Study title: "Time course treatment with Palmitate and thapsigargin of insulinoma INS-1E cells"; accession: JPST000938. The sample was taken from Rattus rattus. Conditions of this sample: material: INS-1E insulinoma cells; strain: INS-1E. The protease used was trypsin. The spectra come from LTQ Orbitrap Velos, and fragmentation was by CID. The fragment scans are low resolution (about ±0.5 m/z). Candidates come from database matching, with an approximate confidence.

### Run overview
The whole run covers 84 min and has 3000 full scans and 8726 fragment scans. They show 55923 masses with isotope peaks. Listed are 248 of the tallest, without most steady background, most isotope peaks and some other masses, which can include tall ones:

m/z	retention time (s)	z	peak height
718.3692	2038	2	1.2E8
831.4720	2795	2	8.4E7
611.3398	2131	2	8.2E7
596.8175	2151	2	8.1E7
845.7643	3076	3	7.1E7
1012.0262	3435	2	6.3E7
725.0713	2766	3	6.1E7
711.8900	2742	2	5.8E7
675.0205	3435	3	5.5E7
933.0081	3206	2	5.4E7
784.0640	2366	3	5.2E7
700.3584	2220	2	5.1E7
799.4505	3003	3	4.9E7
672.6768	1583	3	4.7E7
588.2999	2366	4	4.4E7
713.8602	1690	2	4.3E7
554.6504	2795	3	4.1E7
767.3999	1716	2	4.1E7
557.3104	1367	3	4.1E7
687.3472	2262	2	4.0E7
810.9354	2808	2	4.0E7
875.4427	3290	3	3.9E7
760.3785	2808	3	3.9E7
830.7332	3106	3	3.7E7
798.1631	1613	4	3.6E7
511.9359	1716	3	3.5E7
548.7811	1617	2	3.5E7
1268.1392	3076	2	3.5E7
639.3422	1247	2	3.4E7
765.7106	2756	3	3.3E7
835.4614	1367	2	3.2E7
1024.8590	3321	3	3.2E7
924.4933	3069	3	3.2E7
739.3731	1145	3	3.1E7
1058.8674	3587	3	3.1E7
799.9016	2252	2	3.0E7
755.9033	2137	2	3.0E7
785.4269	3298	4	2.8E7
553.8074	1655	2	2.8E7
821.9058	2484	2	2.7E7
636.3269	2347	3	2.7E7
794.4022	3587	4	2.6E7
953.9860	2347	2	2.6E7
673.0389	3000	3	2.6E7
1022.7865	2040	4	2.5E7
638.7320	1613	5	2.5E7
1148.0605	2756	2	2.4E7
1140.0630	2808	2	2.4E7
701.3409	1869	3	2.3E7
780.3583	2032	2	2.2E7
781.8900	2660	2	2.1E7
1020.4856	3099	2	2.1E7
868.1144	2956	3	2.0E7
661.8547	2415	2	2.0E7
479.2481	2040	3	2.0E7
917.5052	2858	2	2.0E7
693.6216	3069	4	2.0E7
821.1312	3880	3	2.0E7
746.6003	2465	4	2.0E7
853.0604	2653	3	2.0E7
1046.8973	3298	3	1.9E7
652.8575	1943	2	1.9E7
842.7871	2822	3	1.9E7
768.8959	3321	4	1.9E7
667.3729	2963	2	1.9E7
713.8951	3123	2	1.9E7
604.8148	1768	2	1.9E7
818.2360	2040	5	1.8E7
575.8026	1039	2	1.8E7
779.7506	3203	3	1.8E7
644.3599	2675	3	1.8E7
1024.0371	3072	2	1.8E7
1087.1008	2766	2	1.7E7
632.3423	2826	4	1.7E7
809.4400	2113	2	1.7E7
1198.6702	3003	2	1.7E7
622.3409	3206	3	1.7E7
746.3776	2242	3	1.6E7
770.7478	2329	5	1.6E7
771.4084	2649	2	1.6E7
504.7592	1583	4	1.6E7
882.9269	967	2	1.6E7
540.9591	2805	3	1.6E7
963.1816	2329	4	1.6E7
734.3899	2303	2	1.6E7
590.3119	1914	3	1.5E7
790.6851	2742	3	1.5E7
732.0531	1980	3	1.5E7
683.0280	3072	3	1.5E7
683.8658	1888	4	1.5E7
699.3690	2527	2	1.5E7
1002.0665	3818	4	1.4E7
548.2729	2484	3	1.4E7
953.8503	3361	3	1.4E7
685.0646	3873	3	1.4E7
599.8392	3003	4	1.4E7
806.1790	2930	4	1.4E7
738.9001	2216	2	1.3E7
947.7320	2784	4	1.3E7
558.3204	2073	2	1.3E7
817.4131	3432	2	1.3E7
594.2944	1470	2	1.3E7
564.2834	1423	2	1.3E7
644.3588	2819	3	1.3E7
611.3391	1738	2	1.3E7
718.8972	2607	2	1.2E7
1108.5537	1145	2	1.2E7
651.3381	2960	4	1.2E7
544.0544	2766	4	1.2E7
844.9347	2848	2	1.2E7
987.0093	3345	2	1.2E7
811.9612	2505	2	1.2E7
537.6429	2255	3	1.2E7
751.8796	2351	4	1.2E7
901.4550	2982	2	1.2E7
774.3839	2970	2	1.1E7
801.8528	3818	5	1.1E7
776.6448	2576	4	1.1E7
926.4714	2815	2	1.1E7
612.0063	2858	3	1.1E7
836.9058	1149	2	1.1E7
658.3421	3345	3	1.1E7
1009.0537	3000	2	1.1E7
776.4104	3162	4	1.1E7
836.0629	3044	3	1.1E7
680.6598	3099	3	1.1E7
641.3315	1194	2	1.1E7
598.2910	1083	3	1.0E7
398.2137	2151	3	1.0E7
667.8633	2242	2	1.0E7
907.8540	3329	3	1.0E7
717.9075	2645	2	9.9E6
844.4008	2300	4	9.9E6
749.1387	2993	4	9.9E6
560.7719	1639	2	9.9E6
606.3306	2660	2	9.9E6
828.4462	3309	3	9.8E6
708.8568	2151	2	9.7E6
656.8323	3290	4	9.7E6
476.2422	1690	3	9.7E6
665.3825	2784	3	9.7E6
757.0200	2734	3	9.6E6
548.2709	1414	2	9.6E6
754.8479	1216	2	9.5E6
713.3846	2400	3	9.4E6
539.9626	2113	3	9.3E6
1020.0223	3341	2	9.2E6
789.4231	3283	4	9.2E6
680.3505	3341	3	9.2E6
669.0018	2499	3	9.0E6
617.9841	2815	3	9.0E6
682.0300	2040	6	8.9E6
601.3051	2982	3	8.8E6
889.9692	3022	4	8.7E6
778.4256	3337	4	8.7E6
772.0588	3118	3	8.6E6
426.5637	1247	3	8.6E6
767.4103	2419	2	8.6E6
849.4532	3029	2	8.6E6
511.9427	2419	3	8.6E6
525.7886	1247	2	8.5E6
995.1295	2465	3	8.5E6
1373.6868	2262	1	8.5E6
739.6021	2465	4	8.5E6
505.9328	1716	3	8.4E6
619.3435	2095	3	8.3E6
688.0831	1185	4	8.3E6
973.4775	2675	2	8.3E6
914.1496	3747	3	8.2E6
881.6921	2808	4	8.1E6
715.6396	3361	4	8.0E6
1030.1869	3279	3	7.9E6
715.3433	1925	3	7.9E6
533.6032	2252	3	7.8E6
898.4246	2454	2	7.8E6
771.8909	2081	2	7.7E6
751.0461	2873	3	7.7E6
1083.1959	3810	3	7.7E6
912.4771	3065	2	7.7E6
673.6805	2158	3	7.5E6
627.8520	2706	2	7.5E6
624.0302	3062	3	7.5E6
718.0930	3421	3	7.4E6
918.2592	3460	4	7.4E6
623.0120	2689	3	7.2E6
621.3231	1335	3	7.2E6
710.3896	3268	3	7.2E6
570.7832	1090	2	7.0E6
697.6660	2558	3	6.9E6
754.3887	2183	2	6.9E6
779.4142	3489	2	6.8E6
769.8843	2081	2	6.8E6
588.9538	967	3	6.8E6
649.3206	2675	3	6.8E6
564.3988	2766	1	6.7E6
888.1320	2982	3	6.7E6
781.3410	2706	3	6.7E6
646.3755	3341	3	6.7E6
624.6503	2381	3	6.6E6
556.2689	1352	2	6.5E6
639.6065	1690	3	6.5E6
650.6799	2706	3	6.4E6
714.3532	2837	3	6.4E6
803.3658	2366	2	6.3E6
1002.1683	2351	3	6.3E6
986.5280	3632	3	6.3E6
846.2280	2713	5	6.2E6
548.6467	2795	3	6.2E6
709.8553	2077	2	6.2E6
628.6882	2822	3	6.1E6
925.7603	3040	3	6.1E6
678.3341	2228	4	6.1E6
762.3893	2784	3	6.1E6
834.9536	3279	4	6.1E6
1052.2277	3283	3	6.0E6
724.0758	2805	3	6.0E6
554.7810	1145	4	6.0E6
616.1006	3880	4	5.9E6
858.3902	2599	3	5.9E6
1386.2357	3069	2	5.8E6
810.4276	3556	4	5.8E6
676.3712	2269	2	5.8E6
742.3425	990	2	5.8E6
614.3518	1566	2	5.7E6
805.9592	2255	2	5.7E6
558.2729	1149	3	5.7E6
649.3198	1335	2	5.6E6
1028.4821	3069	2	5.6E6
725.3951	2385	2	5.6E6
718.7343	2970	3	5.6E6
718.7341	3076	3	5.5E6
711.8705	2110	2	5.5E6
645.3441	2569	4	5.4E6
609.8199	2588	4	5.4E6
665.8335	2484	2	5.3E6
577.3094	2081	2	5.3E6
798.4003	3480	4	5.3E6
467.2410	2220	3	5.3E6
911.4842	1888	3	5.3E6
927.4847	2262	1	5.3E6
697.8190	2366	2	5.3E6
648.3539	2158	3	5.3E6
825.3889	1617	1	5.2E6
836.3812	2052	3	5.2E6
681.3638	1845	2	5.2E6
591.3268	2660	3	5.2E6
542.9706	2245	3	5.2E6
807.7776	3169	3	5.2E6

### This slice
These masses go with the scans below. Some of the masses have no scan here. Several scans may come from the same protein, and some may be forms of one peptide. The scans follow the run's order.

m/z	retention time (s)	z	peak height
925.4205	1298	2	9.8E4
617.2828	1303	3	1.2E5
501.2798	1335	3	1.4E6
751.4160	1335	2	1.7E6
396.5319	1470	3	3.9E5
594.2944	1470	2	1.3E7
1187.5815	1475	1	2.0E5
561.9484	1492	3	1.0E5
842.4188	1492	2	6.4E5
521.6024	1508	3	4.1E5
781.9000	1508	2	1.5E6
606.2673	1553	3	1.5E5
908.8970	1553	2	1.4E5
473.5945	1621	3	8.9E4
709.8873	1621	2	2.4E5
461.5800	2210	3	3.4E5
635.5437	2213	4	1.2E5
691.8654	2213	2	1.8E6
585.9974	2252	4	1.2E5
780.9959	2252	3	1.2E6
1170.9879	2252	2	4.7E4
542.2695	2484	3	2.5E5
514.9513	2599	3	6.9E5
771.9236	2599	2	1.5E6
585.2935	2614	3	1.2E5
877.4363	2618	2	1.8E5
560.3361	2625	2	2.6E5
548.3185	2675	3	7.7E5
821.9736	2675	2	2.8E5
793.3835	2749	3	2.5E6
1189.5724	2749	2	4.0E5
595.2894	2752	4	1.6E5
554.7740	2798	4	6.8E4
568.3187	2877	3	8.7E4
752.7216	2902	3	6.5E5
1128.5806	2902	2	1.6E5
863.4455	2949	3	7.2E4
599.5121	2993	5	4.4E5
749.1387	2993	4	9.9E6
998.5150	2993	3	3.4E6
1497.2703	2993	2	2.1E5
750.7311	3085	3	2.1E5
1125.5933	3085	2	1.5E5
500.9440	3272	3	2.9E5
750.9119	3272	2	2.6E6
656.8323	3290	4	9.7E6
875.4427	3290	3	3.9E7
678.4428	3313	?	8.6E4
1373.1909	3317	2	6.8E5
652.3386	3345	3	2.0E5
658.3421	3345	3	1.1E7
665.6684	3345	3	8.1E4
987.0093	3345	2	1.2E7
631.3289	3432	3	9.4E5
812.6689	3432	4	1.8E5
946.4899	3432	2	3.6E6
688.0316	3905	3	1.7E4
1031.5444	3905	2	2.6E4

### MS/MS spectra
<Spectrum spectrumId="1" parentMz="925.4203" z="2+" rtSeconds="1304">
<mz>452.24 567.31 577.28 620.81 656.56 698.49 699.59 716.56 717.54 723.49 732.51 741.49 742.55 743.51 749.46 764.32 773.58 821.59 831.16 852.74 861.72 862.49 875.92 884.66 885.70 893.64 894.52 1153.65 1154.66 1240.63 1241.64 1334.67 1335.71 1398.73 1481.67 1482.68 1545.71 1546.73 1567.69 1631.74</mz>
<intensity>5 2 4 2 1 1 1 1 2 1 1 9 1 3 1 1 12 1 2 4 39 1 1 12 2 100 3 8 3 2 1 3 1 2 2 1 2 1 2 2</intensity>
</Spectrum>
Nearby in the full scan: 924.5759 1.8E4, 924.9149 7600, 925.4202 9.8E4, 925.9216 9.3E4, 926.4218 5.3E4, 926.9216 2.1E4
First choice: (+42.01)-M(+15.99)DSM(+15.99)ASPGK(+304.21)DNYR, 0.90
Peaks accounted for: 452.24 (y3+), 567.31 (y4+), 577.28 (y7++), 773.58 (y11++), 1153.65 (y7+), 1154.66 (y7+ isotope), 1398.73 (b10+), 1545.71 (y11+), 1546.73 (y11+ isotope)

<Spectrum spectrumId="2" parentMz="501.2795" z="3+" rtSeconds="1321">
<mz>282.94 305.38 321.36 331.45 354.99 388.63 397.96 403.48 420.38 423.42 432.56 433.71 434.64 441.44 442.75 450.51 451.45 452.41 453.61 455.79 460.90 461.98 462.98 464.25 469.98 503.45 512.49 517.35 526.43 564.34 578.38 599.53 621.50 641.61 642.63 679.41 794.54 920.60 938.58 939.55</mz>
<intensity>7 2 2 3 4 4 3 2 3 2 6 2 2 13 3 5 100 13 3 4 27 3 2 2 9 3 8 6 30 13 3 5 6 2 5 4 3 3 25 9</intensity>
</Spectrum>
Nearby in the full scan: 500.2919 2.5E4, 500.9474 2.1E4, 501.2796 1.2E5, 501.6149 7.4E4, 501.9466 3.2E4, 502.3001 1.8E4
First choice: (+304.21)-DGTTDSGIK(+304.21), 0.99
Peaks accounted for: 354.99 (y4++), 397.96 (b5++), 420.38 (b1+), 441.44 (b6++), 451.45 (y1+), 452.41 (y1+ isotope), 460.90 (b7-H2O++), 469.98 (b7++), 526.43 (b8++), 564.34 (y2+), 578.38 (b3+), 621.50 (y3+), 679.41 (b4+), 794.54 (b5+), 938.58 (b7+), 939.55 (b7+ isotope)

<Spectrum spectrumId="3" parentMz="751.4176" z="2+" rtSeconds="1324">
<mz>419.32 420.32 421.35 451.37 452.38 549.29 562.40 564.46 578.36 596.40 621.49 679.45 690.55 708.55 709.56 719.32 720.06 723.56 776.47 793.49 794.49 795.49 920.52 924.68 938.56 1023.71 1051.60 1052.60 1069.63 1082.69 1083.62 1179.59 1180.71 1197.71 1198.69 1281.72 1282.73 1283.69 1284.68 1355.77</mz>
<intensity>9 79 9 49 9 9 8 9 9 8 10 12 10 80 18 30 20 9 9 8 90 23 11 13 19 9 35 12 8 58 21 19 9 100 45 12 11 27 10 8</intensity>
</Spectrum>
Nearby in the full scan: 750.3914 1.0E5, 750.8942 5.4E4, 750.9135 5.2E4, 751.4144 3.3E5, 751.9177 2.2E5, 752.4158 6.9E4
Same neutral mass as scan 2, at another charge and at about the same time. Shared peaks include scan 2's b1+, b3+, b4+, b5+, b7+, y1+, y2+ and y3+.
First choice: (+304.21)-DGTTDSGIK(+304.21), 0.99
Peaks accounted for: 420.32 (b1+), 421.35 (b1+ isotope), 451.37 (y1+), 452.38 (y1+ isotope), 564.46 (y2+), 578.36 (b3+), 621.49 (y3+), 679.45 (b4+), 690.55 (y4-H2O+), 708.55 (y4+), 709.56 (y4+ isotope), 776.47 (b5-H2O+), 794.49 (b5+), 795.49 (b5+ isotope), 920.52 (b7-H2O+), 924.68 (y6+), 938.56 (b7+), 1051.60 (b8+), 1052.60 (b8+ isotope), 1082.69 (y8+), 1083.62 (y8+ isotope)

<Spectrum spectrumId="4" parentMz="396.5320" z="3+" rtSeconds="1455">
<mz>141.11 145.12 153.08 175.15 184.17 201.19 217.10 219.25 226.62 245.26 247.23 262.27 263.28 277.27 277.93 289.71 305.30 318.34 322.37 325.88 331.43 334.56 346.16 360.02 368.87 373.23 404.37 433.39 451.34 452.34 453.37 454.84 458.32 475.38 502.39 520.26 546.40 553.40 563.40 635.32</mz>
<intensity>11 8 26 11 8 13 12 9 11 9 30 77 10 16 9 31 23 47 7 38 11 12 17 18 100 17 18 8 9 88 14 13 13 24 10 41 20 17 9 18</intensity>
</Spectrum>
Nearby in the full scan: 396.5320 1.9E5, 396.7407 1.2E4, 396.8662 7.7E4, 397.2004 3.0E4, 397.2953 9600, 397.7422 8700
First choice: (+304.21)-FTDEESR, 0.99
Peaks accounted for: 175.15 (y1+), 262.27 (y2+), 318.34 (y5++), 368.87 (y6++), 373.23 (y3-H2O+), 452.34 (b1+), 453.37 (b1+ isotope), 520.26 (y4+), 553.40 (b2+), 635.32 (y5+)

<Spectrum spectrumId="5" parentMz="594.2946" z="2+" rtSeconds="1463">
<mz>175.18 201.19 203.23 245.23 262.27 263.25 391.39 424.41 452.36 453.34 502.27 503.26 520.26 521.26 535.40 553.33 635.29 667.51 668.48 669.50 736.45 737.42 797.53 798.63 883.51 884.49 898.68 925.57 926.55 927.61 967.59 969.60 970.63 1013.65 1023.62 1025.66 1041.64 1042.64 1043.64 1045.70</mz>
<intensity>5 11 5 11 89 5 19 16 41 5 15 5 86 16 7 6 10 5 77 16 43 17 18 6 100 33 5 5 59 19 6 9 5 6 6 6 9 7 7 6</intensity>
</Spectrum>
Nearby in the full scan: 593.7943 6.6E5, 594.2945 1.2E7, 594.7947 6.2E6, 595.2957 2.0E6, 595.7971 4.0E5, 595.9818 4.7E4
Same neutral mass as scan 4, at another charge and at about the same time. The peaks in common include scan 4's b1+, b2+, y1+, y2+, y4+ and y5+.
First choice: (+304.21)-FTDEESR, 0.99
Peaks accounted for: 175.18 (y1+), 245.23 (y2-NH3+), 262.27 (y2+), 391.39 (y3+), 424.41 (a1+), 452.36 (b1+), 453.34 (b1+ isotope), 502.27 (y4-H2O+), 520.26 (y4+), 521.26 (y4+ isotope), 535.40 (b2-H2O+), 553.33 (b2+), 635.29 (y5+), 668.48 (b3+), 669.50 (b3+ isotope), 736.45 (y6+), 737.42 (y6+ isotope), 797.53 (b4+), 798.63 (b4+ isotope), 926.55 (b5+), 927.61 (b5+ isotope), 1013.65 (b6+)

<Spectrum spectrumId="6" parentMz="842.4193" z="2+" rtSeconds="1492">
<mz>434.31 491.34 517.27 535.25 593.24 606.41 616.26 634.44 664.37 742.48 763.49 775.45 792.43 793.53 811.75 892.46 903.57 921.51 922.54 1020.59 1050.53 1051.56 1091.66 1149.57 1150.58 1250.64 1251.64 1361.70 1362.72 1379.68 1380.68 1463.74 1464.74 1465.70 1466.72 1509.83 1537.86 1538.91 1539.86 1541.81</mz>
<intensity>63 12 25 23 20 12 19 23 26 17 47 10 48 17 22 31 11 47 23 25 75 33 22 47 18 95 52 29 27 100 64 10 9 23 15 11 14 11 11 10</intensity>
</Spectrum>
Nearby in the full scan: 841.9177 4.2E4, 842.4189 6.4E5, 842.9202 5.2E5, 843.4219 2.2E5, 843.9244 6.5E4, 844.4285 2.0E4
First choice: (+304.21)-ETVEEQASTTER, 0.99
Peaks accounted for: 434.31 (b1+), 517.27 (b2-H2O+), 535.25 (b2+), 593.24 (y5+), 606.41 (a3+), 634.44 (b3+), 664.37 (y6+), 763.49 (b4+), 775.45 (y7-NH3+), 792.43 (y7+), 793.53 (y7+ isotope), 892.46 (b5+), 921.51 (y8+), 922.54 (y8+ isotope), 1020.59 (b6+), 1050.53 (y9+), 1051.56 (y9+ isotope), 1091.66 (b7+), 1149.57 (y10+), 1150.58 (y10+ isotope), 1250.64 (y11+), 1251.64 (y11+ isotope), 1509.83 (b11+)

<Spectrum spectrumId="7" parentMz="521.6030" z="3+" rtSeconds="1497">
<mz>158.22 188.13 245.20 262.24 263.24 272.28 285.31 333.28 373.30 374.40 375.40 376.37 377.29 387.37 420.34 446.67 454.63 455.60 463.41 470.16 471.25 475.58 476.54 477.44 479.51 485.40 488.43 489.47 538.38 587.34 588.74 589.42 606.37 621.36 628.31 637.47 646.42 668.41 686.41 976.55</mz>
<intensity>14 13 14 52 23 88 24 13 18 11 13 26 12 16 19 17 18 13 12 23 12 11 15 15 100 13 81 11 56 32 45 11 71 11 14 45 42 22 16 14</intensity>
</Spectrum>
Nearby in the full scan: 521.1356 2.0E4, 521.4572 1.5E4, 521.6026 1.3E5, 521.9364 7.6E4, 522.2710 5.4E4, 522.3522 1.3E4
First choice: (+304.21)-ATEPGSEVTDPR, 0.99
Peaks accounted for: 158.22 (y1-NH3+), 272.28 (y2+), 376.37 (b1+), 387.37 (y3+), 479.51 (y9++), 488.43 (y4+), 489.47 (y4+ isotope), 538.38 (b8++), 587.34 (y5+), 588.74 (b9++), 606.37 (b3+), 637.47 (b10-H2O++), 646.42 (b10++), 976.55 (b7+)

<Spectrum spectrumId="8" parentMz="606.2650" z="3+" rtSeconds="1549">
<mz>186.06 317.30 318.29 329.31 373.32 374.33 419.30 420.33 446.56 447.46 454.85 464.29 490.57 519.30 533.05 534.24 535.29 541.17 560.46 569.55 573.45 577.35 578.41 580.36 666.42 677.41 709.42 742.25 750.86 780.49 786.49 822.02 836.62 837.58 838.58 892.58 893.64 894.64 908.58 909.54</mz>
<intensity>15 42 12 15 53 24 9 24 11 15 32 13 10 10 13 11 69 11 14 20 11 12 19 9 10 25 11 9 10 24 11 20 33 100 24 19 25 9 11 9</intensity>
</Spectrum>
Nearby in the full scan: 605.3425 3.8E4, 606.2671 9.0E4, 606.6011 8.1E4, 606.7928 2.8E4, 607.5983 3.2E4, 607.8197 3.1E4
First choice: (+304.21)-DC(+57.02)EQAENW(+15.99)M(+15.99)AAR, 0.90
Peaks accounted for: 317.30 (y3+), 420.33 (b1+), 454.85 (b5++ or y7++), 464.29 (y4+), 519.30 (b6++), 580.36 (b2+), 666.42 (y5+), 677.41 (b8++), 709.42 (b3+), 750.86 (b9++), 780.49 (y6+), 786.49 (b10++), 822.02 (b11++), 837.58 (b4+), 838.58 (b4+ isotope), 908.58 (b5+)

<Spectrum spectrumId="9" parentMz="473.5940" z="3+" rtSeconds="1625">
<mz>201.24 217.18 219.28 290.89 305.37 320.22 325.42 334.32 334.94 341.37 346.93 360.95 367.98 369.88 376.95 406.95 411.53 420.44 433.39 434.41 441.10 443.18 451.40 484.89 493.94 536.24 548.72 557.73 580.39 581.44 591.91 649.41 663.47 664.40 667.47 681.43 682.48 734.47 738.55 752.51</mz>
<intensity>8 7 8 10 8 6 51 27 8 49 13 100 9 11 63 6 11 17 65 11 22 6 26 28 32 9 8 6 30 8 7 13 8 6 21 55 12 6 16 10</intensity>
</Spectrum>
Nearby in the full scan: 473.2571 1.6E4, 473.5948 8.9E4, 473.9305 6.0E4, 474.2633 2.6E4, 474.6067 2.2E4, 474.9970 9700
First choice: (+304.21)-QFSAN(+0.98)DK(+304.21), 0.90
Peaks accounted for: 290.89 (b2++), 334.32 (b3++), 341.37 (y3++), 360.95 (b4-H2O++), 367.98 (y4-H2O++), 369.88 (b4++), 376.95 (y4++), 420.44 (y5++), 433.39 (b1+), 451.40 (y1+), 484.89 (b6++ or y6-H2O++), 493.94 (y6++), 580.39 (b2+), 581.44 (b2+ isotope), 649.41 (b3-H2O+), 663.47 (y3-H2O+), 667.47 (b3+), 681.43 (y3+), 682.48 (y3+ isotope), 734.47 (y4-H2O+), 738.55 (b4+), 752.51 (y4+)

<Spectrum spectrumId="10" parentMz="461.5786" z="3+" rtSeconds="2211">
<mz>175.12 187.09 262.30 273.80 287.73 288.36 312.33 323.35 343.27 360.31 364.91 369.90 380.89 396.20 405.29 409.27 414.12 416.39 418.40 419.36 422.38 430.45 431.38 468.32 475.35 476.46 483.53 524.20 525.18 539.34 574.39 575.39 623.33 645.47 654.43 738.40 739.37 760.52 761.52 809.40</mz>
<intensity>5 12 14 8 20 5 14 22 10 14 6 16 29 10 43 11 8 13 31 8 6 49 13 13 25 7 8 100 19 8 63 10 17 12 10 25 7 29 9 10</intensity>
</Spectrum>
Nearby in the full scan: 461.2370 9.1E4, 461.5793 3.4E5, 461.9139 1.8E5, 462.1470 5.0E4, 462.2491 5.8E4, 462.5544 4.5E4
First choice: (+304.21)-IGVADVDM(+15.99)SR, 0.99
Peaks accounted for: 175.12 (y1+), 262.30 (y2+), 312.33 (y5++), 369.90 (y6++), 380.89 (b5++), 396.20 (y7-H2O++), 405.29 (y7++), 409.27 (y3+), 418.40 (b1+), 419.36 (b1+ isotope), 430.45 (b6++), 475.35 (b2+), 476.46 (b2+ isotope), 483.53 (y9++), 524.20 (y4+), 525.18 (y4+ isotope), 574.39 (b3+), 575.39 (b3+ isotope), 623.33 (y5+), 645.47 (b4+), 738.40 (y6+), 739.37 (y6+ isotope), 760.52 (b5+), 761.52 (b5+ isotope), 809.40 (y7+)

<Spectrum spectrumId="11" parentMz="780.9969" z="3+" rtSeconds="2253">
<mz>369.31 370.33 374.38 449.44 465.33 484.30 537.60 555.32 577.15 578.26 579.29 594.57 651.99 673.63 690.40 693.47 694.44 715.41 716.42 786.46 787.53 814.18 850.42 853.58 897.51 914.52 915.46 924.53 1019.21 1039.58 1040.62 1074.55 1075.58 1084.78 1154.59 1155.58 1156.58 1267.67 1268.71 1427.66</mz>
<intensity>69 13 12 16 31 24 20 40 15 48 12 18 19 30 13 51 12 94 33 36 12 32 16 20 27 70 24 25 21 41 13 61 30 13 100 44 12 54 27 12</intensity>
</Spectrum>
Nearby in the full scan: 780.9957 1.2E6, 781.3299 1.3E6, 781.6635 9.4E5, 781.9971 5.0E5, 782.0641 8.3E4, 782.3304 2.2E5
First choice: (+304.21)-C(+57.02)LDC(+57.02)ADDLC(+57.02)QAC(+57.02)ADGHR, 0.99
Peaks accounted for: 369.31 (y3+), 370.33 (y3+ isotope), 465.33 (b1+), 484.30 (y4+), 555.32 (y5+), 594.57 (y10++), 651.99 (y11++), 693.47 (b3+), 694.44 (b3+ isotope), 715.41 (y6+), 716.42 (y6+ isotope), 786.46 (y7+), 787.53 (y7+ isotope), 814.18 (b11++), 853.58 (b4+), 897.51 (y8-NH3+), 914.52 (y8+), 915.46 (y8+ isotope), 924.53 (b5+), 1039.58 (b6+), 1040.62 (b6+ isotope), 1074.55 (y9+), 1075.58 (y9+ isotope), 1154.59 (b7+), 1155.58 (b7+ isotope), 1267.67 (b8+), 1268.71 (b8+ isotope), 1427.66 (b9+)

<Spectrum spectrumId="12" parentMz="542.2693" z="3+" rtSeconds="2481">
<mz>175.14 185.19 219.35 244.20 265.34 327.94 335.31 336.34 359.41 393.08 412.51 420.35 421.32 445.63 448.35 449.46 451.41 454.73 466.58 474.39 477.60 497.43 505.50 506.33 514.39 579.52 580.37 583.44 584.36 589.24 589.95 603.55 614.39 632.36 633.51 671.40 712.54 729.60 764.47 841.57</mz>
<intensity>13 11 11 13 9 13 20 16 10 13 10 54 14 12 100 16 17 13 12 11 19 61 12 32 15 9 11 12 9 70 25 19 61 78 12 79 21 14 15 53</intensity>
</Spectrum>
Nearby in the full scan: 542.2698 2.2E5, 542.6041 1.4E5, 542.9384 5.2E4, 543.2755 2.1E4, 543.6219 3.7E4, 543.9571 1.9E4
First choice: (+304.21)-DYEEIGPS(-18.01)IC(+57.02)R, 0.85
Peaks accounted for: 175.14 (y1+), 335.31 (y2+), 393.08 (y7++), 420.35 (b1+), 421.32 (b1+ isotope), 448.35 (y3+), 449.46 (y3+ isotope), 497.43 (b6-H2O++), 506.33 (b6++), 580.37 (b8-H2O++), 583.44 (b2+), 589.24 (b8++), 603.55 (y10++), 614.39 (y5+), 671.40 (y6+), 712.54 (b3+), 841.57 (b4+)

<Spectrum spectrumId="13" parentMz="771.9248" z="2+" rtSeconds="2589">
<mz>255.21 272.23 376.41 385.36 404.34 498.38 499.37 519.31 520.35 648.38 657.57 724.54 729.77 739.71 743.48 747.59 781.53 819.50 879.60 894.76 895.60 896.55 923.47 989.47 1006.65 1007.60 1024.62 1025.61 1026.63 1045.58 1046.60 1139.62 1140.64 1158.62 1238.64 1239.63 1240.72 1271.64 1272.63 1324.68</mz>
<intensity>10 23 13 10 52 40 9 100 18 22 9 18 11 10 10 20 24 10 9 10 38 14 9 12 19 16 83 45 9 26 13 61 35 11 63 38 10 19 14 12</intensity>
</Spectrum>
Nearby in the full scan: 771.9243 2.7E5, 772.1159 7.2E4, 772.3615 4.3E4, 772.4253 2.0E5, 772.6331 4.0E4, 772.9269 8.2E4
First choice: (+304.21)-VDENGPELLPR, 0.99
Peaks accounted for: 255.21 (y2-NH3+), 272.23 (y2+), 376.41 (a1+), 385.36 (y3+), 404.34 (b1+), 498.38 (y4+), 499.37 (y4+ isotope), 519.31 (b2+), 520.35 (b2+ isotope), 648.38 (b3+), 724.54 (y6+), 781.53 (y7+), 819.50 (b5+), 895.60 (y8+), 896.55 (y8+ isotope), 1006.65 (y9-H2O+), 1024.62 (y9+), 1025.61 (y9+ isotope), 1045.58 (b7+), 1046.60 (b7+ isotope), 1139.62 (y10+), 1140.64 (y10+ isotope), 1158.62 (b8+), 1271.64 (b9+), 1272.63 (b9+ isotope)

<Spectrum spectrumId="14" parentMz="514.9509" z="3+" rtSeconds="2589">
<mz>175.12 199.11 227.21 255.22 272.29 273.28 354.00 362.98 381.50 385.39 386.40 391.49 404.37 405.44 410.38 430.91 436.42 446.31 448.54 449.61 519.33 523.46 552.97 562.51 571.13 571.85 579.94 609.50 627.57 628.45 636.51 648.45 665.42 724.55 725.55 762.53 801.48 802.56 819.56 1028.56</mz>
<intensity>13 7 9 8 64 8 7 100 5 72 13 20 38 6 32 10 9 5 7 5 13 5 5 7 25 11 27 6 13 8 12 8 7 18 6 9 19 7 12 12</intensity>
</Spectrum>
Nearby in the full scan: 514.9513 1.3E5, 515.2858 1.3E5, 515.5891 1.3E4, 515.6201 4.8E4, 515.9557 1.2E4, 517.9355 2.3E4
The same neutral mass as scan 13, in a different charge state and at about the same time. The peaks in common include scan 13's b1+, b2+, b3+, b5+, y2+, y3+ and y6+.
First choice: (+304.21)-VDENGPELLPR, 0.99
Peaks accounted for: 175.12 (y1+), 255.22 (y2-NH3+), 272.29 (y2+), 354.00 (y6-H2O++), 362.98 (y6++), 385.39 (y3+), 386.40 (y3+ isotope), 391.49 (y7++), 404.37 (b1+), 405.44 (b1+ isotope), 410.38 (b5++), 448.54 (y8++), 519.33 (b2+), 523.46 (b7++), 579.94 (b8++), 609.50 (y5-H2O+), 627.57 (y5+ or b9-H2O++), 636.51 (b9++), 648.45 (b3+), 724.55 (y6+), 725.55 (y6+ isotope), 762.53 (b4+), 801.48 (b5-H2O+), 802.56 (b5-H2O+ isotope), 819.56 (b5+), 1028.56 (b7-NH3+)

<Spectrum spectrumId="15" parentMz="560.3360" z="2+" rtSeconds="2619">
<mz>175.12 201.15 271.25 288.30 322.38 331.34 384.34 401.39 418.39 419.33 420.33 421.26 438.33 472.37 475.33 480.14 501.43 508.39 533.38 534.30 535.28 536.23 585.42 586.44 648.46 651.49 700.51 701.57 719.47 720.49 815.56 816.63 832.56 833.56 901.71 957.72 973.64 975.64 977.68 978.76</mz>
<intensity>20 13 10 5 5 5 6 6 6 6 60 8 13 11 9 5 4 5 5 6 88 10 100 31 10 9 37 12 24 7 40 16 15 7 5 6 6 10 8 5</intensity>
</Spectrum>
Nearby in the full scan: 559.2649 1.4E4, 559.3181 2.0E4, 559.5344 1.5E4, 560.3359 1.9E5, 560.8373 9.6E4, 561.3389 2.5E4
First choice: (+304.21)-DDIALLR, 0.85; or (+304.21)-DDIALIR, 0.10
Peaks accounted for, taking the likeliest candidate: 175.12 (y1+), 271.25 (y2-NH3+), 288.30 (y2+), 384.34 (y3-NH3+), 401.39 (y3+), 420.33 (b1+), 421.26 (b1+ isotope), 472.37 (y4+), 535.28 (b2+), 536.23 (b2+ isotope), 585.42 (y5+), 586.44 (y5+ isotope), 648.46 (b3+), 700.51 (y6+), 701.57 (y6+ isotope), 719.47 (b4+), 720.49 (b4+ isotope), 832.56 (b5+), 833.56 (b5+ isotope)

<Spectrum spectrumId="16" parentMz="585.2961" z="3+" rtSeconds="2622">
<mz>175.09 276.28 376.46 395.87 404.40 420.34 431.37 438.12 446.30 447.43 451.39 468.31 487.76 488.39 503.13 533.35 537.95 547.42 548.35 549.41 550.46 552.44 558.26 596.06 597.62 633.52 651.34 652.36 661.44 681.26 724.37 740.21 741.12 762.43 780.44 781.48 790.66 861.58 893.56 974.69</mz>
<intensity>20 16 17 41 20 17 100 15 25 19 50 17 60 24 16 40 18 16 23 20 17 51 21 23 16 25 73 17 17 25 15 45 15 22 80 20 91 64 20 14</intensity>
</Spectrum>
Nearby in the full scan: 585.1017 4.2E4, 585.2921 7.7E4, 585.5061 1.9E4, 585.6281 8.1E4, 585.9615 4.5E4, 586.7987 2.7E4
First choice: (+304.21)-DIQEALESC(+57.02)QTR, 0.99
Peaks accounted for: 175.09 (y1+), 276.28 (y2+), 395.87 (b4++), 404.40 (y3+), 420.34 (b1+), 431.37 (b5++), 487.76 (b6++), 533.35 (b2+), 547.42 (y9++ or y4-NH3+), 552.44 (b7++), 596.06 (b8++), 633.52 (a3+ or y5-H2O+), 651.34 (y5+), 652.36 (y5+ isotope), 661.44 (b3+), 740.21 (b10++), 762.43 (a4+ or y6-H2O+), 780.44 (y6+), 781.48 (y6+ isotope), 790.66 (b11++ or b4+), 861.58 (b5+), 893.56 (y7+), 974.69 (b6+)

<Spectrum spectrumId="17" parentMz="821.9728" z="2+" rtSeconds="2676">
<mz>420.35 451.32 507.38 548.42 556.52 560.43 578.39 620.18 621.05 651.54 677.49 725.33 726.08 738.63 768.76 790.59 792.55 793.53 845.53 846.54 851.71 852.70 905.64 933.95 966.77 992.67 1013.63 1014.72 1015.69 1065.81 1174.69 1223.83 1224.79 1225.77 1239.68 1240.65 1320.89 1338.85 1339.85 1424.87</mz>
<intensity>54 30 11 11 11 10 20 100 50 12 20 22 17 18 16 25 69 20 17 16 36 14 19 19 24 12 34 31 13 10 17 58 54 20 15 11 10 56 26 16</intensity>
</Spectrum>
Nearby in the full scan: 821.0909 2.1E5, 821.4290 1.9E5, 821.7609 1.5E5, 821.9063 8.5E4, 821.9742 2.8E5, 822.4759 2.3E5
First choice: (+304.21)-DSAVDLSSLK(+304.21), 0.99
Peaks accounted for: 420.35 (b1+), 451.32 (y1+), 507.38 (b2+), 560.43 (b3-H2O+), 578.39 (b3+), 651.54 (y3+), 677.49 (b4+), 738.63 (y4+), 792.55 (b5+), 793.53 (b5+ isotope), 851.71 (y5+), 852.70 (y5+ isotope), 905.64 (b6+), 966.77 (y6+), 992.67 (b7+), 1065.81 (y7+), 1174.69 (b9-H2O+), 1223.83 (y9+), 1224.79 (y9+ isotope)

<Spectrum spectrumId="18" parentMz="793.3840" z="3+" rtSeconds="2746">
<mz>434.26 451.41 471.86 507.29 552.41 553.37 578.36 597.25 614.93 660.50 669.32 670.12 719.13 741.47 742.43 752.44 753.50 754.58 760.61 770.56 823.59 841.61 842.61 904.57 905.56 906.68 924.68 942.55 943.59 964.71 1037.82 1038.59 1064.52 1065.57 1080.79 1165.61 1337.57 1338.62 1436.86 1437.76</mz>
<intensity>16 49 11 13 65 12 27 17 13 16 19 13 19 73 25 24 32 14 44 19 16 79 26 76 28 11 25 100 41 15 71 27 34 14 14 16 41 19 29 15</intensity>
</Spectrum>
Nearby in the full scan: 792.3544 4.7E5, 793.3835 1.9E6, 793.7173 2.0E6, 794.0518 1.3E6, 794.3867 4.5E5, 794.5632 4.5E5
First choice: (+304.21)-SDAYYC(+57.02)TGDVTAW(+31.99)TK(+304.21), 0.90
Peaks accounted for: 451.41 (y1+), 471.86 (y5++), 507.29 (b2+), 552.41 (y2+), 553.37 (y2+ isotope), 578.36 (b3+), 660.50 (b9-H2O++), 669.32 (b9++), 719.13 (b10++), 741.47 (b4+), 742.43 (b4+ isotope), 752.44 (y3-H2O+), 753.50 (y3-NH3+), 754.58 (y3-NH3+ isotope), 760.61 (b11-H2O++), 770.56 (y3+), 823.59 (y4-H2O+), 841.61 (y4+), 842.61 (y4+ isotope), 904.57 (b5+), 905.56 (b5+ isotope), 924.68 (y5-H2O+), 942.55 (y5+), 943.59 (y5+ isotope), 964.71 (b14++), 1064.52 (b6+), 1065.57 (b6+ isotope), 1165.61 (b7+), 1337.57 (b9+), 1338.62 (b9+ isotope), 1436.86 (b10+), 1437.76 (b10+ isotope)

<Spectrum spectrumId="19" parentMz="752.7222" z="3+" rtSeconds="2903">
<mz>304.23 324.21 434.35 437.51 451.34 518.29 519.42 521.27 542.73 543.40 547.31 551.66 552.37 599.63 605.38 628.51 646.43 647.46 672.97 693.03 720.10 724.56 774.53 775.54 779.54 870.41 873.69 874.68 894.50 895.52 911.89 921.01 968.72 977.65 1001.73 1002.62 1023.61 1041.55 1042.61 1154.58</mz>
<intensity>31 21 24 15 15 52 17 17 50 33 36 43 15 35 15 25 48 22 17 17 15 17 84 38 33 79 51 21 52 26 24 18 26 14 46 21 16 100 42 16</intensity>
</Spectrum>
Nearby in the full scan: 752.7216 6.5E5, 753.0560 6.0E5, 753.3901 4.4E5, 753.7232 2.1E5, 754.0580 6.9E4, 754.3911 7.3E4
First choice: (+304.21)-ELVQVQTLM(+15.99)DNM(+15.99)TLER, 0.99
Peaks accounted for: 304.23 (y2+), 434.35 (b1+), 437.51 (b5++), 518.29 (y4+), 521.27 (y8++), 547.31 (b2+), 599.63 (b8-H2O++), 628.51 (y10++ or b3-H2O+), 646.43 (b3+), 647.46 (b3+ isotope), 672.97 (b9-H2O++), 774.53 (b4+), 775.54 (b4+ isotope), 779.54 (y6+), 870.41 (b12++), 873.69 (b5+), 874.68 (b5+ isotope), 894.50 (y7+), 895.52 (y7+ isotope), 1001.73 (b6+), 1002.62 (b6+ isotope), 1041.55 (y8+), 1042.61 (y8+ isotope), 1154.58 (y9+)

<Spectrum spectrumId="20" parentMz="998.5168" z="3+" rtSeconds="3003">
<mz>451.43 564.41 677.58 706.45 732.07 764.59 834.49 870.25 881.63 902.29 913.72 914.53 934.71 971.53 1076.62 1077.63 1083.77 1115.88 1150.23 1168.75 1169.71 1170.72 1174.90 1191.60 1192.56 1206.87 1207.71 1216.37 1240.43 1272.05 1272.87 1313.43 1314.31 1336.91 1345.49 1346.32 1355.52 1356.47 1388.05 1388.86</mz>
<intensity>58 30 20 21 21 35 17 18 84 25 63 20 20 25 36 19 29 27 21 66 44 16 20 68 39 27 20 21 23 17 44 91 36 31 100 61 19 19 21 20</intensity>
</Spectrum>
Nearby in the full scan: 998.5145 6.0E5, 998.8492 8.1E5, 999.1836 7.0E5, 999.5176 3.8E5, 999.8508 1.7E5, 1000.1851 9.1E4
First choice: (+304.21)-SGQEQIEDRDTM(+15.99)DFSGLSLIK(+304.21), 0.99
Peaks accounted for: 451.43 (y1+), 564.41 (y2+), 677.58 (y3+), 706.45 (b4+), 732.07 (b10++), 764.59 (y4+), 834.49 (b5+), 902.29 (y13++), 913.72 (b13++), 934.71 (y6+), 1076.62 (b7+), 1077.63 (b7+ isotope), 1115.88 (b17++), 1150.23 (b18-H2O++), 1168.75 (y8+), 1169.71 (y8+ isotope), 1191.60 (b8+), 1192.56 (b8+ isotope), 1272.05 (b20++)

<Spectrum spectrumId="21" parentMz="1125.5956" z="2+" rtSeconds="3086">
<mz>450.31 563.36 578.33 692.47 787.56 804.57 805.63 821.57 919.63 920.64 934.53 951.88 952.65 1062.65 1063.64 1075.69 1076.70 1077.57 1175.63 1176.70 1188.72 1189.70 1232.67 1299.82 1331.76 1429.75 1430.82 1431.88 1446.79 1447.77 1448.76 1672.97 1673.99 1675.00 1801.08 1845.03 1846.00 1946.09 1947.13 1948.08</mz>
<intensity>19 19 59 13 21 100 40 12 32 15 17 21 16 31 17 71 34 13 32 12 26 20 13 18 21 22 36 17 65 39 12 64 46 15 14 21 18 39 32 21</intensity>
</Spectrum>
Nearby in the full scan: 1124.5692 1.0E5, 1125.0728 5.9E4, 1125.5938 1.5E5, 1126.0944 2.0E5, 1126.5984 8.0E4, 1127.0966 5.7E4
First choice: (+304.21)-TGDNQNQLGVDQIIFQR, 0.99
Peaks accounted for: 450.31 (y3+), 563.36 (y4+), 578.33 (b3+), 692.47 (b4+), 787.56 (y6-NH3+), 804.57 (y6+), 805.63 (y6+ isotope), 919.63 (y7+), 920.64 (y7+ isotope), 934.53 (b6+), 1062.65 (b7+), 1063.64 (b7+ isotope), 1075.69 (y9+), 1076.70 (y9+ isotope), 1175.63 (b8+), 1176.70 (b8+ isotope), 1188.72 (y10+), 1189.70 (y10+ isotope), 1232.67 (b9+), 1299.82 (y11-NH3+), 1331.76 (b10+), 1429.75 (b11-NH3+), 1430.82 (y12+), 1431.88 (y12+ isotope), 1446.79 (b11+), 1447.77 (b11+ isotope), 1672.97 (y14+), 1673.99 (y14+ isotope), 1801.08 (b14+), 1845.03 (y16+), 1846.00 (y16+ isotope), 1948.08 (b15+)

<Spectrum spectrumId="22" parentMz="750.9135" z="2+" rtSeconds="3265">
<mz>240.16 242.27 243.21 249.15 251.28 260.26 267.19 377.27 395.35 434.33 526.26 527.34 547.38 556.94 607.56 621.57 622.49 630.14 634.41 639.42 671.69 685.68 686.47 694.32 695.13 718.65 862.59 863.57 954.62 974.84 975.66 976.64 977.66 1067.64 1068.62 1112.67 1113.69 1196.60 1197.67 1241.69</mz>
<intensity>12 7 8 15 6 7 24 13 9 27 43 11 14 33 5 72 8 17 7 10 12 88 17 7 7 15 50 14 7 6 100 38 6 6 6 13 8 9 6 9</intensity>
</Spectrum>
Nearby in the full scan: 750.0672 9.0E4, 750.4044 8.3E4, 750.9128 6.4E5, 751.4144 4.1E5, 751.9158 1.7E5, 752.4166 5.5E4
First choice: (+304.21)-ELSDIIHEQI, 0.65; or (+304.21)-ELSDIIHEQL, 0.35
Peaks accounted for, taking the likeliest candidate: 242.27 (y2-H2O+), 243.21 (y2-NH3+), 260.26 (y2+), 434.33 (b1+), 526.26 (y4+), 527.34 (y4+ isotope), 547.38 (b2+), 556.94 (b7++), 621.57 (b8++), 634.41 (b3+), 639.42 (y5+), 685.68 (b9++), 862.59 (b5+), 863.57 (b5+ isotope), 954.62 (y8+), 975.66 (b6+), 976.64 (b6+ isotope), 1067.64 (y9+), 1112.67 (b7+), 1113.69 (b7+ isotope), 1241.69 (b8+)

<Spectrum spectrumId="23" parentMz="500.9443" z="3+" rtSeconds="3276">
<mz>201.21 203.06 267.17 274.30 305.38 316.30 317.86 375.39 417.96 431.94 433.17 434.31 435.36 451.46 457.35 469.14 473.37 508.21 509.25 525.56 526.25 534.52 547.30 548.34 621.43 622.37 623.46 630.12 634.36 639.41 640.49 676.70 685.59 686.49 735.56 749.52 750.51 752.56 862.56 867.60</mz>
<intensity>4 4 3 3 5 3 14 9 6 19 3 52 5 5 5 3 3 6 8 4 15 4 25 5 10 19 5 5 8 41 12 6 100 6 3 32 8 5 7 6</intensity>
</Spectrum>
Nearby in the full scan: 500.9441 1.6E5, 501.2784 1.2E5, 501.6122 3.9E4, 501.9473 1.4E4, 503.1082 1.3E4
First choice: (+304.21)-ELSDIIHEQI, 0.65; or (+304.21)-ELSDIIHEQL, 0.35
Peaks accounted for, taking the likeliest candidate: 317.86 (b3++), 375.39 (b4++), 431.94 (b5++), 434.31 (b1+ or y7++), 508.21 (y4-H2O+), 509.25 (y4-NH3+), 526.25 (y4+), 534.52 (y9++), 547.30 (b2+), 548.34 (b2+ isotope), 621.43 (b8++), 622.37 (y5-NH3+), 623.46 (y5-NH3+ isotope), 634.36 (b3+), 639.41 (y5+), 640.49 (y5+ isotope), 685.59 (b9++), 749.52 (b4+), 750.51 (b4+ isotope), 752.56 (y6+), 862.56 (b5+), 867.60 (y7+)

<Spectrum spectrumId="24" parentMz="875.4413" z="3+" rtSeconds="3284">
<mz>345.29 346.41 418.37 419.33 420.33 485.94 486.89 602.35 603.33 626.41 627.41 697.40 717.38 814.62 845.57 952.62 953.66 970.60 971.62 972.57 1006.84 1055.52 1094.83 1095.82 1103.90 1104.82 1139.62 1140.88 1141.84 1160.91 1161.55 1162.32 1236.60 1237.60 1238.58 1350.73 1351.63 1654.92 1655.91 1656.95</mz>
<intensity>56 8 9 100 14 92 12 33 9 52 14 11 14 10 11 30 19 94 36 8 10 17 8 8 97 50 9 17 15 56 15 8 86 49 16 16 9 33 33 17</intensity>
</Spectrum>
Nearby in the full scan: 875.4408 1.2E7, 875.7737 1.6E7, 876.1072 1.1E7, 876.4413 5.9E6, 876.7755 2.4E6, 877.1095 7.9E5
First choice: (+304.21)-NPPGFAFVEFEDPRDAADAVR, 0.90
Peaks accounted for: 345.29 (y3+), 419.33 (b1+), 420.33 (b1+ isotope), 485.94 (y9++), 602.35 (y6+), 603.33 (y6+ isotope), 717.38 (y7+), 970.60 (y9+), 971.62 (y9+ isotope), 1006.84 (y18++), 1094.83 (y20-H2O++), 1103.90 (y20++), 1140.88 (b18++), 1654.92 (b12+), 1655.91 (b12+ isotope)

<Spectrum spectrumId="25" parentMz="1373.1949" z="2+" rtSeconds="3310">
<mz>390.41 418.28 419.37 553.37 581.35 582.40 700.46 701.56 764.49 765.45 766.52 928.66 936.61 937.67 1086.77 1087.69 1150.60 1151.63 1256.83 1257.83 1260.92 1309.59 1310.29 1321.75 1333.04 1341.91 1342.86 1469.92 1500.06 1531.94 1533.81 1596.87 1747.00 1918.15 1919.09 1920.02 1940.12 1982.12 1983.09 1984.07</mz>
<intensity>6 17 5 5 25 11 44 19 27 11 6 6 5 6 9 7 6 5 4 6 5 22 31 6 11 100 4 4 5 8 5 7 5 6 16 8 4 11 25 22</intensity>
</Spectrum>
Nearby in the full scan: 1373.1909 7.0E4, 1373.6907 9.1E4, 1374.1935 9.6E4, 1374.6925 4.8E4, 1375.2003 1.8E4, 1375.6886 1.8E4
First choice: (+304.21)-IYPEEM(+15.99)IQTGISAIDGM(+15.99)NSIAR, 0.60
Peaks accounted for: 390.41 (a1+), 418.28 (b1+), 419.37 (b1+ isotope), 553.37 (a2+), 581.35 (b2+), 582.40 (b2+ isotope), 764.49 (y7+), 765.45 (y7+ isotope), 936.61 (b5+), 1150.60 (y11+), 1151.63 (y11+ isotope), 1531.94 (y15-H2O+), 1982.12 (b15+)

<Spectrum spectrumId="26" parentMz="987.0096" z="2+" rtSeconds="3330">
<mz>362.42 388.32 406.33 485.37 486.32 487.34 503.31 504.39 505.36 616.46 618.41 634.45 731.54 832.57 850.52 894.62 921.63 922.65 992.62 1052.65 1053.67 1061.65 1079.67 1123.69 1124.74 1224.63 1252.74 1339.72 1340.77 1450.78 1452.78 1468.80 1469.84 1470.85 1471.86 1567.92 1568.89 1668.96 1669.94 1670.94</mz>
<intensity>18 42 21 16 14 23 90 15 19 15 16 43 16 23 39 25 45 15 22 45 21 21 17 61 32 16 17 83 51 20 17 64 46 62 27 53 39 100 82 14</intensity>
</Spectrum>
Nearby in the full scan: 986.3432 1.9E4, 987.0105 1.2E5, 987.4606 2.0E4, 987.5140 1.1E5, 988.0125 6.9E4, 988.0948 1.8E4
First choice: (+304.21)-TVESEAASYLDQISR, 0.99
Peaks accounted for: 406.33 (b1+), 485.37 (y4-H2O+), 487.34 (b2-H2O+), 503.31 (y4+), 504.39 (y4+ isotope), 505.36 (b2+), 616.46 (b3-H2O+), 618.41 (y5+), 634.45 (b3+), 731.54 (y6+), 832.57 (b5-H2O+), 850.52 (b5+), 894.62 (y7+), 921.63 (b6+), 922.65 (b6+ isotope), 992.62 (b7+), 1052.65 (y9+), 1053.67 (y9+ isotope), 1061.65 (b8-H2O+), 1079.67 (b8+), 1123.69 (y10+), 1124.74 (y10+ isotope), 1224.63 (b9-H2O+), 1252.74 (y11+), 1339.72 (y12+), 1340.77 (y12+ isotope), 1450.78 (y13-H2O+), 1452.78 (b11-H2O+), 1468.80 (y13+), 1469.84 (y13+ isotope), 1470.85 (b11+), 1471.86 (b11+ isotope), 1567.92 (y14+), 1568.89 (y14+ isotope)

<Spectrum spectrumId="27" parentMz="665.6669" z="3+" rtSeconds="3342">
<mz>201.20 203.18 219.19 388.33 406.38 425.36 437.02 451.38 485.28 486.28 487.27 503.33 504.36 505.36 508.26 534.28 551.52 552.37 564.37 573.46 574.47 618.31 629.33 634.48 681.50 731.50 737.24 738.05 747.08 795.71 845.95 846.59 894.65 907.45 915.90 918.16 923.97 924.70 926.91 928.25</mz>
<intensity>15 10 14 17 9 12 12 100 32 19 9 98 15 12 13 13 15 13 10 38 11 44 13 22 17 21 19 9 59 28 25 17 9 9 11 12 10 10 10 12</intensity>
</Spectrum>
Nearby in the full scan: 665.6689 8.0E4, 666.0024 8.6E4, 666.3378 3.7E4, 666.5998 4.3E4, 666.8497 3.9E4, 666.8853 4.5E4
Compared with scan 26, this peptide measures about 21.97 Da heavier. Recurring here: that scan's b1+, b3+, y4+, y5+, y6+ and y7+.
First choice: (+304.21)-TVESEAASYLDQISR + a sodium ion in place of a proton (+21.982 Da) (site open), 0.90
Peaks accounted for: 406.38 (b1+), 503.33 (y4+), 504.36 (y4+ isotope), 551.52 (b8++), 618.31 (y5+), 634.48 (b3+), 681.50 (y12++), 731.50 (y6+), 747.08 (b11++), 795.71 (y14++), 894.65 (y7+)

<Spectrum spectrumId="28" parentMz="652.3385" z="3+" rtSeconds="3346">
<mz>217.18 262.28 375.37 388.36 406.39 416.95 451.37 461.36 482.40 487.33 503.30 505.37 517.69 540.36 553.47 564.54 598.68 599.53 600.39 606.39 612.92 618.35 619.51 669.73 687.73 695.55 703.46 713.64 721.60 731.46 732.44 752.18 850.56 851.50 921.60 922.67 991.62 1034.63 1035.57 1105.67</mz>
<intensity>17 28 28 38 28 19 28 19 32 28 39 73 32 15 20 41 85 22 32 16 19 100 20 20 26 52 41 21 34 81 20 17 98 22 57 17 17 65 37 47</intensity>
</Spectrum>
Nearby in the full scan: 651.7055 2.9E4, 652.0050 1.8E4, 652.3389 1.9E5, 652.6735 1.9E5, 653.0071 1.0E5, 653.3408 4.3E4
Relative to scan 26, this peptide measures about 18.01 Da lighter. The peaks in common include scan 26's b1+, b2+, b5+, b6+, y4+, y5+ and y6+. Moved by the same mass: that scan's y9+ to 1034.63, y10+ to 1105.67.
First choice: (+304.21)-TVESEAAS(-18.01)YLDQISR, 0.75
Peaks accounted for: 262.28 (y2+), 375.37 (y3+), 406.39 (b1+), 461.36 (b6++), 482.40 (y8++), 487.33 (b2-H2O+), 503.30 (y4+), 505.37 (b2+), 517.69 (y9++), 553.47 (y10++), 606.39 (a3+), 612.92 (b9++), 618.35 (y5+), 619.51 (y5+ isotope), 669.73 (b10++), 703.46 (b4-H2O+), 721.60 (b4+), 731.46 (y6+), 732.44 (y6+ isotope), 850.56 (b5+), 851.50 (b5+ isotope), 921.60 (b6+), 922.67 (b6+ isotope), 1034.63 (y9+), 1035.57 (y9+ isotope), 1105.67 (y10+)

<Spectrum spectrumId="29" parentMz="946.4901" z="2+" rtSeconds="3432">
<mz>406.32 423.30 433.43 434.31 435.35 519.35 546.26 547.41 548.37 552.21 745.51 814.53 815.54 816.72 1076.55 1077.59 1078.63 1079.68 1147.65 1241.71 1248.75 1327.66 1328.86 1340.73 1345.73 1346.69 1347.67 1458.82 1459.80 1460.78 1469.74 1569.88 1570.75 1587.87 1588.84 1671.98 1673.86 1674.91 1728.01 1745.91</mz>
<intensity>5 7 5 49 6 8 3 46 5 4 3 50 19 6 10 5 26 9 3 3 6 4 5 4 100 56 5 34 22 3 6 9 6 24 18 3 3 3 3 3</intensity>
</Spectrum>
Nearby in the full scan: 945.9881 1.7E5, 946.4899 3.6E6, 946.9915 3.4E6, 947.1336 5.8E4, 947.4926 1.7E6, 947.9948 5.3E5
First choice: (+304.21)-ELPTAFDYVEFTR, 0.99
Peaks accounted for: 423.30 (y3+), 434.31 (b1+), 435.35 (b1+ isotope), 519.35 (a2+), 547.41 (b2+), 548.37 (b2+ isotope), 552.21 (y4+), 745.51 (b4+), 814.53 (y6+), 815.54 (y6+ isotope), 1076.55 (y8+), 1077.59 (y8+ isotope), 1078.63 (b7+), 1079.68 (b7+ isotope), 1147.65 (y9+), 1241.71 (b8+), 1248.75 (y10+), 1327.66 (y11-H2O+), 1340.73 (b9+), 1345.73 (y11+), 1346.69 (y11+ isotope), 1458.82 (y12+), 1459.80 (y12+ isotope), 1469.74 (b10+)

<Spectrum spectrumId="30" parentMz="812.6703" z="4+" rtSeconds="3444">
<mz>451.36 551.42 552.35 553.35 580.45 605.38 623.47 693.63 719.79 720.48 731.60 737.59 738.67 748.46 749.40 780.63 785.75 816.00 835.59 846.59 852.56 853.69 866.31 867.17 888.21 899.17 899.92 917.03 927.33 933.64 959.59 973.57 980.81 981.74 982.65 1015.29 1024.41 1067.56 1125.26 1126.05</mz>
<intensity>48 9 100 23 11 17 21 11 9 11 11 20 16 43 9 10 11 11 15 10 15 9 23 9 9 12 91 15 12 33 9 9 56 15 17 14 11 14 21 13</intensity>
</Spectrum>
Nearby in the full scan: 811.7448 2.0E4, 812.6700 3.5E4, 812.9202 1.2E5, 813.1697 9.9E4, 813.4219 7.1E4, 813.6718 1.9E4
First choice: (+304.21)-VAEELIFGTDHITTGASSDFDNATK(+304.21), 0.99
Peaks accounted for: 451.36 (y1+), 552.35 (y2+), 553.35 (y2+ isotope), 623.47 (y3+), 720.48 (y4-NH3+), 737.59 (y4+), 846.59 (b5+), 852.56 (y5+), 853.69 (y5+ isotope), 866.31 (b13++ or y14++), 959.59 (b6+), 980.81 (b16++), 1015.29 (b17-H2O++), 1024.41 (b17++), 1067.56 (b18++), 1125.26 (b19++)

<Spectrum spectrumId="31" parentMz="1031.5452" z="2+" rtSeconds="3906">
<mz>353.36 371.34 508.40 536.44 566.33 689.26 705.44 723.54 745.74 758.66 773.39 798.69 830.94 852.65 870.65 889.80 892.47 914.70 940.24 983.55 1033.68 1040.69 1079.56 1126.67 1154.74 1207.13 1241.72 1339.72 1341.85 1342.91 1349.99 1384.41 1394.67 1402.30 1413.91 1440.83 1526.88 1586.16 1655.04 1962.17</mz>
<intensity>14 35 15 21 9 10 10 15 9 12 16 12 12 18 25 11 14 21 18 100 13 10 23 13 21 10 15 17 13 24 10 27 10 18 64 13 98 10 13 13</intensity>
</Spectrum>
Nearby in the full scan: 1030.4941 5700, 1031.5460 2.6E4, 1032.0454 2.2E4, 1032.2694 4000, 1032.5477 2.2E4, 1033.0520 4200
First choice: (+304.21)-M(+15.99)AVTFIGNSTAIQELF, 0.99
Peaks accounted for: 536.44 (y4+), 705.44 (b4-H2O+), 723.54 (b4+), 852.65 (b5-H2O+), 870.65 (b5+), 983.55 (b6+), 1040.69 (b7+), 1079.56 (y10+), 1126.67 (a8+), 1154.74 (b8+), 1241.72 (b9+), 1339.72 (y12+), 1342.91 (b10+), 1413.91 (b11+), 1440.83 (y13+), 1526.88 (b12+), 1655.04 (b13+)

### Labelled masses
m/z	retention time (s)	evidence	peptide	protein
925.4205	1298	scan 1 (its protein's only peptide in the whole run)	(+42.01)-M(+15.99)DSM(+15.99)ASPGK(+304.21)DNYR	Kpna5 (rests on one peptide)
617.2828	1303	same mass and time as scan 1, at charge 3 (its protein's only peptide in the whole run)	(+42.01)-M(+15.99)DSM(+15.99)ASPGK(+304.21)DNYR	Kpna5 (rests on one peptide)
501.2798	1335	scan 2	(+304.21)-DGTTDSGIK(+304.21)	Rbm22
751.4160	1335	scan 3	(+304.21)-DGTTDSGIK(+304.21)	Rbm22
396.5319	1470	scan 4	(+304.21)-FTDEESR	Mitochondrial fission regulator (Q7TP73)
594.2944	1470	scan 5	(+304.21)-FTDEESR	Mitochondrial fission regulator (Q7TP73)
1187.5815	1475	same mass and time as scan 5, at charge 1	(+304.21)-FTDEESR	Mitochondrial fission regulator (Q7TP73)
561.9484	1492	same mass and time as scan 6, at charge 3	(+304.21)-ETVEEQASTTER	a variant or close relative of Cul4a
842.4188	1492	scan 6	(+304.21)-ETVEEQASTTER	a variant or close relative of Cul4a
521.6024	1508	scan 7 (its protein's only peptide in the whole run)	(+304.21)-ATEPGSEVTDPR	Polr1g (rests on one peptide)
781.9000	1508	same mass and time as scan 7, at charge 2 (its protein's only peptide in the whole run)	(+304.21)-ATEPGSEVTDPR	Polr1g (rests on one peptide)
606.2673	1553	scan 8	(+304.21)-DC(+57.02)EQAENW(+15.99)M(+15.99)AAR	Sptan1
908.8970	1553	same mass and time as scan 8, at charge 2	(+304.21)-DC(+57.02)EQAENW(+15.99)M(+15.99)AAR	Sptan1
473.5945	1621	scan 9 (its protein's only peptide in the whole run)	(+304.21)-QFSAN(+0.98)DK(+304.21)	Pgm1 (rests on one peptide)
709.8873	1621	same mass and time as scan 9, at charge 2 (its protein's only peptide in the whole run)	(+304.21)-QFSAN(+0.98)DK(+304.21)	Pgm1 (rests on one peptide)
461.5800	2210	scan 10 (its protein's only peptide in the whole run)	(+304.21)-IGVADVDM(+15.99)SR	Spryd4 (rests on one peptide)
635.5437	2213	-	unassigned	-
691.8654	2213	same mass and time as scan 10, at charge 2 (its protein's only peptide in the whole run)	(+304.21)-IGVADVDM(+15.99)SR	Spryd4 (rests on one peptide)
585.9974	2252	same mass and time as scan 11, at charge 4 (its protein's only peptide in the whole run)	(+304.21)-C(+57.02)LDC(+57.02)ADDLC(+57.02)QAC(+57.02)ADGHR	Trim56 (rests on one peptide)
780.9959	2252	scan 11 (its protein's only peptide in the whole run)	(+304.21)-C(+57.02)LDC(+57.02)ADDLC(+57.02)QAC(+57.02)ADGHR	Trim56 (rests on one peptide)
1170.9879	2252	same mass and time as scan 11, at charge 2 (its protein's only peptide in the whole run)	(+304.21)-C(+57.02)LDC(+57.02)ADDLC(+57.02)QAC(+57.02)ADGHR	Trim56 (rests on one peptide)
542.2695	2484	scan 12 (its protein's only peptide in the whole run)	(+304.21)-DYEEIGPS(-18.01)IC(+57.02)R	Actr3 (rests on one peptide)
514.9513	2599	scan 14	(+304.21)-VDENGPELLPR	Gcn1
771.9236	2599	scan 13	(+304.21)-VDENGPELLPR	Gcn1
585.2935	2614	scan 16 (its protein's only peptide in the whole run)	(+304.21)-DIQEALESC(+57.02)QTR	Tmcc3 (rests on one peptide)
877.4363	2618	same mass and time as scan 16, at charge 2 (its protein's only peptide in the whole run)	(+304.21)-DIQEALESC(+57.02)QTR	Tmcc3 (rests on one peptide)
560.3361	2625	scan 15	(+304.21)-DDIALLR	Eea1
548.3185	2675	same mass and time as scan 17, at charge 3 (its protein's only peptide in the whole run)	(+304.21)-DSAVDLSSLK(+304.21)	Bsn (rests on one peptide)
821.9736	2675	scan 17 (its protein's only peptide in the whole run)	(+304.21)-DSAVDLSSLK(+304.21)	Bsn (rests on one peptide)
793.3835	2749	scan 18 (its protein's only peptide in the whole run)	(+304.21)-SDAYYC(+57.02)TGDVTAW(+31.99)TK(+304.21)	Parp1 (rests on one peptide)
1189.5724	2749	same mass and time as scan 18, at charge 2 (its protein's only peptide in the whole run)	(+304.21)-SDAYYC(+57.02)TGDVTAW(+31.99)TK(+304.21)	Parp1 (rests on one peptide)
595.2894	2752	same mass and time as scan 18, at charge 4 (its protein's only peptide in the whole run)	(+304.21)-SDAYYC(+57.02)TGDVTAW(+31.99)TK(+304.21)	Parp1 (rests on one peptide)
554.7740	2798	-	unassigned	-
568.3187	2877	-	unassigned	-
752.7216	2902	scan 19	(+304.21)-ELVQVQTLM(+15.99)DNM(+15.99)TLER	Eea1
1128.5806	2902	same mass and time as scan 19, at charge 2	(+304.21)-ELVQVQTLM(+15.99)DNM(+15.99)TLER	Eea1
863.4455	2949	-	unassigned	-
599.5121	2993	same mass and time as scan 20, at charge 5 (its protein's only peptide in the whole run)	(+304.21)-SGQEQIEDRDTM(+15.99)DFSGLSLIK(+304.21)	Hip1r (rests on one peptide)
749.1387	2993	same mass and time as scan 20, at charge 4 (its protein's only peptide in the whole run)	(+304.21)-SGQEQIEDRDTM(+15.99)DFSGLSLIK(+304.21)	Hip1r (rests on one peptide)
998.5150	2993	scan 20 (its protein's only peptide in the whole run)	(+304.21)-SGQEQIEDRDTM(+15.99)DFSGLSLIK(+304.21)	Hip1r (rests on one peptide)
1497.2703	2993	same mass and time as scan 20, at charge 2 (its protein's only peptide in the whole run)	(+304.21)-SGQEQIEDRDTM(+15.99)DFSGLSLIK(+304.21)	Hip1r (rests on one peptide)
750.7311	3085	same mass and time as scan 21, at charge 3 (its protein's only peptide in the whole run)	(+304.21)-TGDNQNQLGVDQIIFQR	Fancd2 (rests on one peptide)
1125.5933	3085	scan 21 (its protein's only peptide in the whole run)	(+304.21)-TGDNQNQLGVDQIIFQR	Fancd2 (rests on one peptide)
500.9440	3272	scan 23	(+304.21)-ELSDIIHEQI (I or L uncertain)	Dock11
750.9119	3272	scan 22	(+304.21)-ELSDIIHEQI (I or L uncertain)	Dock11
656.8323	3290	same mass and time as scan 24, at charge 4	(+304.21)-NPPGFAFVEFEDPRDAADAVR	Srsf3
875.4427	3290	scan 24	(+304.21)-NPPGFAFVEFEDPRDAADAVR	Srsf3
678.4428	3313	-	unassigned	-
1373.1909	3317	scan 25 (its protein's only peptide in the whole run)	(+304.21)-IYPEEM(+15.99)IQTGISAIDGM(+15.99)NSIAR (uncertain)	Atp6v1b2, if the peptide is right (rests on one peptide)
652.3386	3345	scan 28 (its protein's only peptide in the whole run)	(+304.21)-TVESEAAS(-18.01)YLDQISR (uncertain)	Psme3, if the peptide is right (rests on one peptide)
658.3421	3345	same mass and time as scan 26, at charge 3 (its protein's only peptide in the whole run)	(+304.21)-TVESEAASYLDQISR	Psme3 (rests on one peptide)
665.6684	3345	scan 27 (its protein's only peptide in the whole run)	(+304.21)-TVESEAASYLDQISR with a sodium ion in place of a proton (+21.982 Da) (unlocalised)	Psme3 (rests on one peptide)
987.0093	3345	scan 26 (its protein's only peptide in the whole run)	(+304.21)-TVESEAASYLDQISR	Psme3 (rests on one peptide)
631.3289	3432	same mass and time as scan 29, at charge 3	(+304.21)-ELPTAFDYVEFTR	Sptan1
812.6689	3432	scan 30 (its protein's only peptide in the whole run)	(+304.21)-VAEELIFGTDHITTGASSDFDNATK(+304.21)	Yme1l1 (rests on one peptide)
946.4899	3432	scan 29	(+304.21)-ELPTAFDYVEFTR	Sptan1
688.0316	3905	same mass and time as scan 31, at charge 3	(+304.21)-M(+15.99)AVTFIGNSTAIQELF	Tubb5
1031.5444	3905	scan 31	(+304.21)-M(+15.99)AVTFIGNSTAIQELF	Tubb5

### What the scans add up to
- Scans 8 and 29: 2 peptides of Spectrin alpha chain, non-erythrocytic 1 (Sptan1, P16086, Rattus norvegicus). These scans cover residues 1453-1464 and 2455-2467 of its 2472 residues.
- Scans 15 and 19: 2 peptides of Early endosome antigen 1 (Eea1, A0A8I6AIN6, Rattus norvegicus). These scans cover residues 230-236 and 376-391 of its 1558 residues.